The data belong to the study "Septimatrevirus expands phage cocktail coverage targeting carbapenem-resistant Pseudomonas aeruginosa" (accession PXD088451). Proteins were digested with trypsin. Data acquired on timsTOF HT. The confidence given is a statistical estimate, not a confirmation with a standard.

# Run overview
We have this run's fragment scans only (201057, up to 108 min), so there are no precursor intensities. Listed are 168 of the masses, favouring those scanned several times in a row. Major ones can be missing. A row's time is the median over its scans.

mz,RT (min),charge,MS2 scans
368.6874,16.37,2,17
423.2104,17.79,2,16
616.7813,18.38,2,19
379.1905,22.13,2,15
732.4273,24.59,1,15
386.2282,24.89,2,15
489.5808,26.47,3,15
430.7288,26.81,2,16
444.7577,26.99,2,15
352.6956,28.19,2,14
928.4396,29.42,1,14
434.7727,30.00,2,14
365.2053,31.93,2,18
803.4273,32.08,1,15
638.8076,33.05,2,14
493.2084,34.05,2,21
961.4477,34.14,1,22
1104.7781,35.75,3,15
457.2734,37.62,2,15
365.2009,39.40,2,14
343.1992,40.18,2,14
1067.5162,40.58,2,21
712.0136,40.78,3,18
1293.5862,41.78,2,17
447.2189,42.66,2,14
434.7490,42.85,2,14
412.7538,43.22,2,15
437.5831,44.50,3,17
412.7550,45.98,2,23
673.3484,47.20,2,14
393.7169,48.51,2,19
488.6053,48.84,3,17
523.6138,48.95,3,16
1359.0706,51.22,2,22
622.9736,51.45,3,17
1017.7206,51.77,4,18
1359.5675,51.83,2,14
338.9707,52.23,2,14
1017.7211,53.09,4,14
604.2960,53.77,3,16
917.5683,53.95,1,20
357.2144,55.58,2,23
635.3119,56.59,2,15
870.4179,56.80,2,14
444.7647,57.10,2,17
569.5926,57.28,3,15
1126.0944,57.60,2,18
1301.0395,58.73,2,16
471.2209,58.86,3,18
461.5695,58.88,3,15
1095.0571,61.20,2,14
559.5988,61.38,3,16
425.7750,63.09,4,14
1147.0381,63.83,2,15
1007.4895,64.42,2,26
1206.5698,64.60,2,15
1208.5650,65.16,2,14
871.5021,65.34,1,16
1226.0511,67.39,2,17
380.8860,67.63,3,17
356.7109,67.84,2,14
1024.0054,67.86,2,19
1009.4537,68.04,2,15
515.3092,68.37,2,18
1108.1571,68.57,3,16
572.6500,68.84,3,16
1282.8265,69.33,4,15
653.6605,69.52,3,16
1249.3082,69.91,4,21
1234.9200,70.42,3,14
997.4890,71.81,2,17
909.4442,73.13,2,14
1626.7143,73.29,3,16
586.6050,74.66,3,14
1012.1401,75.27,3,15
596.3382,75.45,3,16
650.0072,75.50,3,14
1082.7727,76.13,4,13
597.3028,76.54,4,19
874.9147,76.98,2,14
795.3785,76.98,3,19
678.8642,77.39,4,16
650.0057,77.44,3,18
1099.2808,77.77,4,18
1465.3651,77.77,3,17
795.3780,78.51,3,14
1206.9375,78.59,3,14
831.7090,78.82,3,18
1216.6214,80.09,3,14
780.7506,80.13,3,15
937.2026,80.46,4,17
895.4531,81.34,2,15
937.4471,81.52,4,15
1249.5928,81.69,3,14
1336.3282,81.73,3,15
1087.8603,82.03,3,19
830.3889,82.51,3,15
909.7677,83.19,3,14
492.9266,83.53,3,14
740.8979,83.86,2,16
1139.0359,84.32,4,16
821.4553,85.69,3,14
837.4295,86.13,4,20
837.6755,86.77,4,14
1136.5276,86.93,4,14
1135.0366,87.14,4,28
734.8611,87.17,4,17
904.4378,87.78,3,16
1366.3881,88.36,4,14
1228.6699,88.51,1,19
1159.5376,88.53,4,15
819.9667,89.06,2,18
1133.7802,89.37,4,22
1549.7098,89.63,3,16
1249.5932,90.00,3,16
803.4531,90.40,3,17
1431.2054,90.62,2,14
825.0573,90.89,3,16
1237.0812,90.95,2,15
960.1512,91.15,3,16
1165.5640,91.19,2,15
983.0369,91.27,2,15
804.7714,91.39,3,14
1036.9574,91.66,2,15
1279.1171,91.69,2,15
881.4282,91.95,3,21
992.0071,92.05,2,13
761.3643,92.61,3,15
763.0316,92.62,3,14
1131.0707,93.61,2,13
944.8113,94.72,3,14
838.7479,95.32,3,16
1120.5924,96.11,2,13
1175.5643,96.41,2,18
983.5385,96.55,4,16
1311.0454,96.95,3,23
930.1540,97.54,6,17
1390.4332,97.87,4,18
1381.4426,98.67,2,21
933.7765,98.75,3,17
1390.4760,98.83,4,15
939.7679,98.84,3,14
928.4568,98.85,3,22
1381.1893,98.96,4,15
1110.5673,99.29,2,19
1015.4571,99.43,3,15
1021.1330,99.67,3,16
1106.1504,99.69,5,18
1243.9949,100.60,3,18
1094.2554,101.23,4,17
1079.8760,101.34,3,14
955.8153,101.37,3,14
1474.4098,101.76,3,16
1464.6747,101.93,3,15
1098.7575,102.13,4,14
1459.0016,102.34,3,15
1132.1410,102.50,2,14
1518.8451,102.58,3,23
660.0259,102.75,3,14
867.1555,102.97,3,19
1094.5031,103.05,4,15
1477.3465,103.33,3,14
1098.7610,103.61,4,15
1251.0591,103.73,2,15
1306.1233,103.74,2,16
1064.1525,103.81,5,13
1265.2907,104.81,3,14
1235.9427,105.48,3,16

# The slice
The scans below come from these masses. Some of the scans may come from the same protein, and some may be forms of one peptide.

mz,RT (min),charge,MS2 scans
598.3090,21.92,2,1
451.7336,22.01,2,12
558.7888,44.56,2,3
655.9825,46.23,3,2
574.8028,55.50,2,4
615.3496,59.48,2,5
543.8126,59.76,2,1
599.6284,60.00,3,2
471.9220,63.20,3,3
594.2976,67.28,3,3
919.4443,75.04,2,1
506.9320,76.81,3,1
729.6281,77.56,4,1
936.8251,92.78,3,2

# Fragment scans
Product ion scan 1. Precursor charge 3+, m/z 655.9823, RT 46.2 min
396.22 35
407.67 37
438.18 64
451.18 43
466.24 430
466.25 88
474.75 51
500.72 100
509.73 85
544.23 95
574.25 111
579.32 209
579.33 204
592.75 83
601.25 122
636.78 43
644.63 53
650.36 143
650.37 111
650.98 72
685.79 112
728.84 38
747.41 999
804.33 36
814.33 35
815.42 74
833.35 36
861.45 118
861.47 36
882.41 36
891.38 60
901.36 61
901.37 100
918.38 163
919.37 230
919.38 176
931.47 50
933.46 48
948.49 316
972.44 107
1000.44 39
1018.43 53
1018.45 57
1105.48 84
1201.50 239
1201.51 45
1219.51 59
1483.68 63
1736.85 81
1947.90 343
Proposed peptide: MYAHAGSNSVSNPALGAYR [90%]
Fragment matches: y7 at 747.41, y4 at 466.24, y9 at 948.49, b9 at 919.37, y5 at 579.32, y6 at 650.36, b12-H2O^2 at 601.25, y8 at 861.45, b14-NH3^2 at 685.79, b5 at 574.25, b10-H2O^2 at 500.72, b11-H2O^2 at 544.23, b10^2 at 509.73, b11 at 1105.48, b15-NH3 at 1483.68, b9-H2O at 901.36, a9 at 891.38, b12 at 1219.51, b10 at 1018.43, y9^2 at 474.75, y9-NH3 at 931.47, b12-H2O at 1201.51, b9-H2O^2 at 451.18, b10-H2O at 1000.44, b8-H2O^2 at 407.67, b8-H2O at 814.33, NPAL internal at 396.22

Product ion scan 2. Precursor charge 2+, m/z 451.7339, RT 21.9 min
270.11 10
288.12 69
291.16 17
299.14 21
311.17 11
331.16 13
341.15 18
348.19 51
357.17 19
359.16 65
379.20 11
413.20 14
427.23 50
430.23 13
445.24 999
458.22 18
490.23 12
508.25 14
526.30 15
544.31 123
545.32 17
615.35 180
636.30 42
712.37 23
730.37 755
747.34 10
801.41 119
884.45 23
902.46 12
Proposed peptide: TADAVPGGSK [99%]
Fragment matches: y5 at 445.24, y8 at 730.37, y7 at 615.35, y6 at 544.31, y9 at 801.41, b3 at 288.12, b4 at 359.16, y4 at 348.19, y5-H2O at 427.23, y8-H2O at 712.37, PGGS internal at 299.14, b5 at 458.22, b4-H2O at 341.15, y3 at 291.16, y6-H2O at 526.30, a5 at 430.23, y4-NH3 at 331.16, precursor at 902.46, VPGG internal at 311.17, b3-H2O at 270.11

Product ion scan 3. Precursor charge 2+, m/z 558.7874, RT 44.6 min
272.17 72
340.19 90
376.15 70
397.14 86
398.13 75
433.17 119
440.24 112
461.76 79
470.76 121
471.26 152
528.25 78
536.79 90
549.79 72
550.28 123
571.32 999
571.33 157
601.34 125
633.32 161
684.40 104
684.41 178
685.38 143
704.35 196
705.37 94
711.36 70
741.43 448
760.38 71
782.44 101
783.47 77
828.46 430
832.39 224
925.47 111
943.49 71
Proposed peptide: SSNSGLGELPR [99%]
Fragment matches: y5 at 571.32, y7 at 741.43, y8 at 828.46, b5 at 433.17, y9-NH3 at 925.47, y6 at 684.40, y2 at 272.17, b4 at 376.15

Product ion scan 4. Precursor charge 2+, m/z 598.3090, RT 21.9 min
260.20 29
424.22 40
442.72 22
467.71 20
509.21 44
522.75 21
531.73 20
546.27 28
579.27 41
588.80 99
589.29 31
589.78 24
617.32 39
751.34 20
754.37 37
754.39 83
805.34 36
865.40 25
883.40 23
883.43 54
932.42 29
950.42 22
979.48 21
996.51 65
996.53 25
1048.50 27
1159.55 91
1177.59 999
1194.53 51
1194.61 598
Proposed peptide: QALEHNEQVK [99%]
Fragment matches: y6 at 754.39, y8 at 996.51, y7 at 883.43, b4-H2O at 424.22, y5 at 617.32, b7-NH3 at 805.34, b8-H2O at 932.42, y7-H2O at 865.40, b8 at 950.42, y8-NH3 at 979.48

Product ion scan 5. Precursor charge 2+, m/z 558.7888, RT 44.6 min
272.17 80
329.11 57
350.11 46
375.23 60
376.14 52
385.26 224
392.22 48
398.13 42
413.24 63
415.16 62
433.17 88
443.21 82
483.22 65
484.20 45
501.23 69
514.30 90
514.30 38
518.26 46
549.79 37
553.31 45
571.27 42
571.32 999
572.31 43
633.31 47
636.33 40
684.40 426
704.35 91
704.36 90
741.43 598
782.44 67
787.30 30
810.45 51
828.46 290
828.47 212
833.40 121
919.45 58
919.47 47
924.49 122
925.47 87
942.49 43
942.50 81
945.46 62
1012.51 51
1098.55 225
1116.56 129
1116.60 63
Same precursor as scan 3 and at about the same time. Shared peaks include that scan's b4, b5, y2, y5, y6, y7 and y8.
Proposed peptide: SSNSGLGELPR [99%]
Fragment matches: y5 at 571.32, y7 at 741.43, y6 at 684.40, y8 at 828.46, y3 at 385.26, precursor at 1116.56, y9-H2O at 924.49, y4 at 514.30, b5 at 433.17, y9-NH3 at 925.47, y9 at 942.50, y2 at 272.17, LGEL internal at 413.24, b5-H2O at 415.16, b4 at 376.14, y8-H2O at 810.45, y10-NH3 at 1012.51, y5-H2O at 553.31

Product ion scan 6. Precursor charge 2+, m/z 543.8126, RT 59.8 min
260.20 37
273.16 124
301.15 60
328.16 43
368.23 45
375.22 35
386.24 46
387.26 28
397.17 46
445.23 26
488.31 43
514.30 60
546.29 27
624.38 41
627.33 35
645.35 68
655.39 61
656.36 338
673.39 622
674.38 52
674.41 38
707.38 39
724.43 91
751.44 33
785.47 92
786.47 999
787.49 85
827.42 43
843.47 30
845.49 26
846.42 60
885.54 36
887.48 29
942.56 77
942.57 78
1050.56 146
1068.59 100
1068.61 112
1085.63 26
Proposed peptide: GSGVIQGLDLK [99%]
Fragment matches: y7 at 786.47, y6 at 673.39, y6-NH3 at 656.36, a4 at 273.16, y9 at 942.56, b4 at 301.15, y4 at 488.31, b9 at 827.42, y2 at 260.20, y8 at 885.54, y3 at 375.22

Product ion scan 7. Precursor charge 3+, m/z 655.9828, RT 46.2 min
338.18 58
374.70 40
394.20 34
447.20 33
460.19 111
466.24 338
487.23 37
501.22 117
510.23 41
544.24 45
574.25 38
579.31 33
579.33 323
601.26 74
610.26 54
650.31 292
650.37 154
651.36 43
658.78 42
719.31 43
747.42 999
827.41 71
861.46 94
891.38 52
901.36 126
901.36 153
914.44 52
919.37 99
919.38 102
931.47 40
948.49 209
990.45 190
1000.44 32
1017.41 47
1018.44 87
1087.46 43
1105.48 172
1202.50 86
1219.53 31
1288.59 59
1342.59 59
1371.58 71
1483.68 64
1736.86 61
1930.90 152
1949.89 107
The same precursor as scan 1 and at about the same time. Recurring here: scan 1's b11, b12, y4, y5, y6, y7, y8 and y9.
Proposed peptide: MYAHAGSNSVSNPALGAYR [99%]
Fragment matches: y7 at 747.42, y4 at 466.24, y5 at 579.33, precursor-NH3^3 at 650.31, y9 at 948.49, a10 at 990.45, b11 at 1105.48, y6 at 650.37, b9-H2O at 901.36, b9^2 at 460.19, b9 at 919.37, y8 at 861.46, b10 at 1018.44, b12-NH3 at 1202.50, b12-H2O^2 at 601.26, y17-H2O^2 at 827.41, b15-NH3 at 1483.68, y2 at 338.18, b12^2 at 610.26, a9 at 891.38, b11-H2O^2 at 544.24, b11-H2O at 1087.46, b13^2 at 658.78, y9-NH3 at 931.47, b5 at 574.25, b10-H2O at 1000.44, b12 at 1219.53

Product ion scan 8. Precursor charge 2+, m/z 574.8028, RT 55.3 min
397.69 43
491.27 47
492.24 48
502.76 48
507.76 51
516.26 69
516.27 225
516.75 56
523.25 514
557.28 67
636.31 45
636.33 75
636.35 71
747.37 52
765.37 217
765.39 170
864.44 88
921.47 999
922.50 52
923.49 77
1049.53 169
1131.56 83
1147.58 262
Proposed peptide: VQGVELGFN[Deamidated]GK [90%]
Fragment matches: y9 at 921.47, y5 at 523.25, y7 at 765.37, y10 at 1049.53, y8 at 864.44, y6 at 636.33, y10-H2O^2 at 516.26, y10-NH3^2 at 516.75, y7-H2O at 747.37

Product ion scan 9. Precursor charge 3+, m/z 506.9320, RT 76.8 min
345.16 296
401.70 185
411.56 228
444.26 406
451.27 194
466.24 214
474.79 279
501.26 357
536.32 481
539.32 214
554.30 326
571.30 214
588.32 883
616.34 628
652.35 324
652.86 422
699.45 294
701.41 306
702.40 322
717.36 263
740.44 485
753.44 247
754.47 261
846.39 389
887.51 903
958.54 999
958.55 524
Proposed peptide: DTAC[Carbamidomethyl]LASVLHLYR [99%]
Fragment matches: y8 at 958.54, y7 at 887.51, y4 at 588.32, y10^2 at 616.34, y9^2 at 536.32, y7^2 at 444.26, precursor-NH3^3 at 501.26, y5 at 701.41, AC[Carbamidomethyl]L internal at 345.16, y4-NH3 at 571.30, y3 at 451.27

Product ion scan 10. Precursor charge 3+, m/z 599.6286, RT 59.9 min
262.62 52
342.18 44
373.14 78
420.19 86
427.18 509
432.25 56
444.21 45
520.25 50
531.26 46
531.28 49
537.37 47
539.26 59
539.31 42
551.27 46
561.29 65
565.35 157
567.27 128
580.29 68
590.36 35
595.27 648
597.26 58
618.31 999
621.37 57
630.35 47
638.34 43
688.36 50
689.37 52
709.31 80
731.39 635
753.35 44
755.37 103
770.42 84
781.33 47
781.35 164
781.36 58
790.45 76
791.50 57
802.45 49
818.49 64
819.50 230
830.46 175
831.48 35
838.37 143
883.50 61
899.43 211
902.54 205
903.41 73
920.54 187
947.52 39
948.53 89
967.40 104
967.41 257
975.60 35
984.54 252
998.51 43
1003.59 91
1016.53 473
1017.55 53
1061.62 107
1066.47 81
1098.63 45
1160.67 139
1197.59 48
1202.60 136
Proposed peptide: HAAM[Oxidation]PAWGEVIGEEGVK [99%]
Fragment matches: y6 at 618.31, b6 at 595.27, y7 at 731.39, b4 at 427.18, y10 at 1016.53, b9 at 967.41, y8 at 830.46, b7 at 781.35, b8 at 838.37, y11 at 1202.60, a6 at 567.27, b10 at 1066.47, GEEG internal at 373.14, b9-CH4SO at 903.41, y5 at 561.29, y4 at 432.25, b5^2 at 262.62, a7 at 753.35, y10-H2O at 998.51

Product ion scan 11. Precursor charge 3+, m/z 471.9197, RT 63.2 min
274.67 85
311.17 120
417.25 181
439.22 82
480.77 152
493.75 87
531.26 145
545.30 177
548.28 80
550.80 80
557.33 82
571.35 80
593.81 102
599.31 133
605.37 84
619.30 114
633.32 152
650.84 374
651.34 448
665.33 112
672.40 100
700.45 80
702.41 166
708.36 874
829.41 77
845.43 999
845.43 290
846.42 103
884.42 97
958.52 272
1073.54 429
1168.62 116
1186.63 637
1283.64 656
Proposed peptide: LNLDLHYQIER [99%]
Fragment matches: y6 at 845.43, y5 at 708.36, y10-NH3 at 1283.64, y9 at 1186.63, y10^2 M+1 at 651.34, y8 at 1073.54, y10^2 at 650.84, y7 at 958.52, y3 at 417.25, y4 at 545.30, y9-H2O at 1168.62, y9^2 at 593.81, b4-NH3 at 439.22

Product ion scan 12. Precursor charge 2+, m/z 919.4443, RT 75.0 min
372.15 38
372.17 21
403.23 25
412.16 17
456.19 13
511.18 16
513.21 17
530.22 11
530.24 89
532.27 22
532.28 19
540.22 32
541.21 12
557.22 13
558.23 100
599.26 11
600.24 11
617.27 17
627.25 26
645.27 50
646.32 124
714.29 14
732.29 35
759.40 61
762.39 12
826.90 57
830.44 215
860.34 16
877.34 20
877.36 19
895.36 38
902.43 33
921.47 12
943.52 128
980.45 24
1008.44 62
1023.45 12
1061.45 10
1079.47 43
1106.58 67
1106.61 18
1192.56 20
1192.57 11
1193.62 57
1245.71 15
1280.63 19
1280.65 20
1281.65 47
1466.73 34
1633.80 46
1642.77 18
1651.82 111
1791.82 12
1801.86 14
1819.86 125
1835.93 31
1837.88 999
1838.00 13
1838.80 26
Proposed peptide: GEQGWSSYLALNEVER [99%]
Fragment matches: precursor at 1837.88, y7 at 830.44, y8 at 943.52, y5 at 646.32, y14 at 1651.82, b5 at 558.23, a5 at 530.24, y9 at 1106.58, b9 at 1008.44, y6 at 759.40, y10 at 1193.62, b6 at 645.27, y14-H2O at 1633.80, b10 at 1079.47, b8 at 895.36, b4 at 372.15, b7 at 732.29, y12 at 1466.73, b5-H2O at 540.22, b6-H2O at 627.25, y3 at 403.23, a9 at 980.45, b11 at 1192.56, y11 at 1280.65, b8-H2O at 877.34, y4 at 532.28, a6 at 617.27, b7-H2O at 714.29, b5-NH3 at 541.21, y13^2 at 762.39, b10-H2O at 1061.45

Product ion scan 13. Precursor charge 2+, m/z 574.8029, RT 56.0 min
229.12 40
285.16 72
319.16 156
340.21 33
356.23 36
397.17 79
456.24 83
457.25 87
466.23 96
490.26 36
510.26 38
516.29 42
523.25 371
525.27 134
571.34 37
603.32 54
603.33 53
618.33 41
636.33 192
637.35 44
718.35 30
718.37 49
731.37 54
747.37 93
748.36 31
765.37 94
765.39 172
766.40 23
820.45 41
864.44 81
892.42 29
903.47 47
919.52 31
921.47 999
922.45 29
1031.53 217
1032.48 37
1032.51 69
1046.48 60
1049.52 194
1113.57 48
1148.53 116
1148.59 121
Same precursor as scan 8. Shared peaks include that scan's y5, y6, y7, y8, y9 and y10.
Proposed peptide: VQGVELGFN[Deamidated]GK [95%]
Fragment matches: y9 at 921.47, y5 at 523.25, y10-H2O at 1031.53, y10 at 1049.52, y6 at 636.33, y7 at 765.39, y3 at 319.16, y10^2 at 525.27, precursor at 1148.59, y4 at 466.23, y7-H2O at 747.37, y8 at 864.44, b3 at 285.16, y10-NH3 at 1032.51, y9-H2O at 903.47, VE internal at 229.12, y7-NH3 at 748.36

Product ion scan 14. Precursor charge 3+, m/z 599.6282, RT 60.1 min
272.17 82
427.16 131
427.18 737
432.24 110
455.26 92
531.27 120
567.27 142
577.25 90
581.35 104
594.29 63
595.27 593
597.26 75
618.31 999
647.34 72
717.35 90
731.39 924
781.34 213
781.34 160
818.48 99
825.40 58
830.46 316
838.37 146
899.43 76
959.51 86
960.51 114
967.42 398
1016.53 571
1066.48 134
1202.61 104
The same precursor as scan 10 and at about the same time. Recurring here: scan 10's b9, b10, y4, y6, y7, y8, y10 and y11.
Proposed peptide: HAAM[Oxidation]PAWGEVIGEEGVK [99%]
Fragment matches: y6 at 618.31, y7 at 731.39, b4 at 427.18, b6 at 595.27, y10 at 1016.53, b9 at 967.42, y8 at 830.46, b7 at 781.34, b8 at 838.37, a6 at 567.27, b10 at 1066.48, b6-CH4SO at 531.27, y4 at 432.24, y11 at 1202.61, b7-CH4SO at 717.35, b6-H2O at 577.25, y9 at 959.51

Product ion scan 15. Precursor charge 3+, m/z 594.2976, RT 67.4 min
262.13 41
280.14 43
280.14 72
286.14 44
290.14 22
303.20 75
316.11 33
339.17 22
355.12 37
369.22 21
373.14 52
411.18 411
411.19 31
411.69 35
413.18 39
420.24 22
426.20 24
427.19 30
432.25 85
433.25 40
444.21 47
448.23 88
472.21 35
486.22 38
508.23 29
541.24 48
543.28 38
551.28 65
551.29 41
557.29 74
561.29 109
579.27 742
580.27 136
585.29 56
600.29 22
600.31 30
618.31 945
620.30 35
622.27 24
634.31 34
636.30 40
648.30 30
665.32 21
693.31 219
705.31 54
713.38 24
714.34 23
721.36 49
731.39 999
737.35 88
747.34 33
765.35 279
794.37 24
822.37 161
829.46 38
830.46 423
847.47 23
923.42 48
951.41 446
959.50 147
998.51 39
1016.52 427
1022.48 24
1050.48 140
Compared with scan 14, this peptide measures about 15.99 Da lighter. Shared peaks include that scan's y4, y6, y7, y8, y9 and y10. Moved by the same mass: scan 14's b4 to 411.18, b6 to 579.27, b7 to 765.35, b8 to 822.37, b9 to 951.41.
Proposed peptide: HAAMPAWGEVIGEEGVK [99%]
Fragment matches: y7 at 731.39, y6 at 618.31, b6 at 579.27, b9 at 951.41, y10 at 1016.52, y8 at 830.46, b4 at 411.18, b7 at 765.35, b8 at 822.37, y9 at 959.50, b10 at 1050.48, y5 at 561.29, a7 at 737.35, y4 at 432.25, y3 at 303.20, b3 at 280.14, a6 at 551.28, GEEG internal at 373.14, a9 at 923.42, PAWGE internal at 541.24, GEV internal at 286.14, b3-H2O at 262.13, y10-H2O at 998.51, MPAW internal at 486.22, y5-H2O at 543.28, b8^2 at 411.69, b7-H2O at 747.34, b5 at 508.23, y7-H2O at 713.38, a10 at 1022.48, b6^2 at 290.14

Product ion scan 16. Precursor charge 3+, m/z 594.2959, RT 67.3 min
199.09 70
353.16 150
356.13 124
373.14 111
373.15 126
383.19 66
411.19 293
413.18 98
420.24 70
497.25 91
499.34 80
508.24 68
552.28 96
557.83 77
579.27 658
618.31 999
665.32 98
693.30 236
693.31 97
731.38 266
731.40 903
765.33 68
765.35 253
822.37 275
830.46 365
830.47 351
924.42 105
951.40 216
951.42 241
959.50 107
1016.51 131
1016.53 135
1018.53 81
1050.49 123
The same precursor as scan 15 and at about the same time. Shared peaks include that scan's b8, b9, b10, y6, y7, y8, y9 and y10.
Proposed peptide: HAAMPAWGEVIGEEGVK [99%]
Fragment matches: y6 at 618.31, y7 at 731.40, b6 at 579.27, y8 at 830.46, b4 at 411.19, b8 at 822.37, b7 at 765.35, b9 at 951.42, y10 at 1016.53, WGE internal at 373.15, b10 at 1050.49, GEEG internal at 373.14, y9 at 959.50, b5 at 508.24, a4 at 383.19

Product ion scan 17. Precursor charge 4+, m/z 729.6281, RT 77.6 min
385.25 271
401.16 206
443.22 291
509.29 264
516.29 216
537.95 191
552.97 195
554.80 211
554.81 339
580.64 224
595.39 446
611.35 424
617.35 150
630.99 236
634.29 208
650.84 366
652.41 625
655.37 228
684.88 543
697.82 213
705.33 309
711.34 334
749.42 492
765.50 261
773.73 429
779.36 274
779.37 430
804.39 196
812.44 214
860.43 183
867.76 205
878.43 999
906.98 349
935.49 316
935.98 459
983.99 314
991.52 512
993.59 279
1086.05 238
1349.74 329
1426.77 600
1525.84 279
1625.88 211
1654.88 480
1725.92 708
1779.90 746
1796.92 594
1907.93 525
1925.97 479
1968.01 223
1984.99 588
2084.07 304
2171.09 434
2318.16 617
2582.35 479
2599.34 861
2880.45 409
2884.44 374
Proposed peptide: SVEPLAFSVDGSAEVSQLHTLDTIKDR as its M+1 isotope [90%]
Fragment matches: y24 at 2599.34, y15 at 1725.92, y21 at 2318.16, y12 at 1426.77, y18 at 1984.99, y14 at 1654.88, y24-NH3 at 2582.35, y17^2 M+1 at 935.98, y20 at 2171.09, y16^2 at 906.98, y17^2 at 935.49, y18-H2O^2 at 983.99, y19 at 2084.07, y13 at 1525.84, y13^3 at 509.29, y20^2 at 1086.05

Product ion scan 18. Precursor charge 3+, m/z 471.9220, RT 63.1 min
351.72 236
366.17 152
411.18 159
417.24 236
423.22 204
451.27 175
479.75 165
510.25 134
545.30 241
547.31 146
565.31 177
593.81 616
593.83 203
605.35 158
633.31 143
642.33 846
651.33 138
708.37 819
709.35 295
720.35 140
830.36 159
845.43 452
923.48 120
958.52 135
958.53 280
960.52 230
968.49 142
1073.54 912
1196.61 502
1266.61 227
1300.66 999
Same precursor as scan 11 and at about the same time. Recurring here: scan 11's y3, y4, y5, y6, y7, y8 and y9^2.
Proposed peptide: LNLDLHYQIER [99%]
Fragment matches: y10 at 1300.66, y8 at 1073.54, y10-NH3^2 at 642.33, y5 at 708.37, y9^2 at 593.81, y6 at 845.43, y4 at 545.30, y3 at 417.24, y6^2 at 423.22, y7^2 at 479.75, y7 at 958.52

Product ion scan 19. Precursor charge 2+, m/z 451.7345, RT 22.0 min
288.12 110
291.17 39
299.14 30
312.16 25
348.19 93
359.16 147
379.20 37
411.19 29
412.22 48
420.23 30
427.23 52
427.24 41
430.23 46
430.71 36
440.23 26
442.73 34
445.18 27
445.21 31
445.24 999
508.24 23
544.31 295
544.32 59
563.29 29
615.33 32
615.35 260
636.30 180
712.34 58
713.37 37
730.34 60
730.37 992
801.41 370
The same precursor as scan 2 and at about the same time. Recurring here: that scan's b4, y3, y4, y5, y6, y7, y8 and y9.
Proposed peptide: TADAVPGGSK [99%]
Fragment matches: y5 at 445.24, y8 at 730.37, y9 at 801.41, y6 at 544.31, y7 at 615.35, b4 at 359.16, b3 at 288.12, y4 at 348.19, y5-H2O at 427.23, y3 at 291.17, precursor-H2O^2 at 442.73, PGGS internal at 299.14

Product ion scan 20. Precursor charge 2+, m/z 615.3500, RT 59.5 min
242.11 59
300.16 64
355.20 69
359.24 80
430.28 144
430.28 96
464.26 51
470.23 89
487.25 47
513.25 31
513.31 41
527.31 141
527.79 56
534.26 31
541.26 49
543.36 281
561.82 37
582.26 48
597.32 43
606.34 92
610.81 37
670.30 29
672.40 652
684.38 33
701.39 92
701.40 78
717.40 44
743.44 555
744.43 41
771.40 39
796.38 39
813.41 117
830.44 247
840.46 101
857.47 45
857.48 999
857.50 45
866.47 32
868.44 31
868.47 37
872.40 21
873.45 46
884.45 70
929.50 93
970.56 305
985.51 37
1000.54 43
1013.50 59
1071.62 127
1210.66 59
Proposed peptide: ASTLNAELALAR [99%]
Fragment matches: y8 at 857.48, y6 at 672.40, y7 at 743.44, y9 at 970.56, y5 at 543.36, y4 at 430.28, y10-H2O^2 at 527.31, y10 at 1071.62, y8-NH3 at 840.46, precursor-H2O^2 at 606.34, b5-NH3 at 470.23, y3 at 359.24, b4-H2O at 355.20, b3-H2O at 242.11, y10-NH3^2 at 527.79, b6-NH3 at 541.26, b5 at 487.25, b7-NH3 at 670.30

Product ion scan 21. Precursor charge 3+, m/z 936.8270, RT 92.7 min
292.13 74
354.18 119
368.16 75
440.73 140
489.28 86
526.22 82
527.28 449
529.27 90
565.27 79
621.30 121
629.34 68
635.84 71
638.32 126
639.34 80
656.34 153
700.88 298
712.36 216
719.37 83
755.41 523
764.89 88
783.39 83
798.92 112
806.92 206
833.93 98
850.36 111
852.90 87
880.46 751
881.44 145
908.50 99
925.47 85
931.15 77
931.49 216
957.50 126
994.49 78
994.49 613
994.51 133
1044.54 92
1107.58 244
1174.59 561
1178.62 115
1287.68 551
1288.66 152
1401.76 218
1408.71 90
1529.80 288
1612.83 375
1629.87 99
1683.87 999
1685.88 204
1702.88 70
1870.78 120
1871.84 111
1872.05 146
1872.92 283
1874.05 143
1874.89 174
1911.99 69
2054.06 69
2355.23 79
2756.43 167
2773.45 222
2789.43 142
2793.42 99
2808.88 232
Proposed peptide: QAQGASIVYQQLIETALNPAGQPDPAK [99%]
Fragment matches: b16-H2O at 1683.87, y9 at 880.46, y10 at 994.49, b11 at 1174.59, b12 at 1287.68, b8 at 755.41, y5 at 527.28, b15-H2O at 1612.83, b14 at 1529.80, y11 at 1107.58, y7 at 712.36, precursor-NH3^3 M+1 at 931.49, b7 at 656.34, y9^2 at 440.73, b7-H2O at 638.32, PAGQ internal at 354.18, y12 at 1178.62, y14 at 1408.71, b6-NH3 at 526.22, precursor-NH3^3 at 931.15, b4-NH3 at 368.16, YQ internal at 292.13, y19 at 2054.06, b18-NH3 at 1911.99

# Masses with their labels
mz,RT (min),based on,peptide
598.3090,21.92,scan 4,QALEHNEQVK
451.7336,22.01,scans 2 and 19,TADAVPGGSK
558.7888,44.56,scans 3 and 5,SSNSGLGELPR
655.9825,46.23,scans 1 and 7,MYAHAGSNSVSNPALGAYR
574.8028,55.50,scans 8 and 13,VQGVELGFN[Deamidated]GK
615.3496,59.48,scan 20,ASTLNAELALAR
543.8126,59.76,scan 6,GSGVIQGLDLK
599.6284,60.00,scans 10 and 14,HAAM[Oxidation]PAWGEVIGEEGVK
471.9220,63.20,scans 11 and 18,LNLDLHYQIER
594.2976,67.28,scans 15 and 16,HAAMPAWGEVIGEEGVK
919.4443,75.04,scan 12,GEQGWSSYLALNEVER
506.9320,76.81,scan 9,DTAC[Carbamidomethyl]LASVLHLYR
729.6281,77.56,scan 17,SVEPLAFSVDGSAEVSQLHTLDTIKDR as its M+1 isotope
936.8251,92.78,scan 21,QAQGASIVYQQLIETALNPAGQPDPAK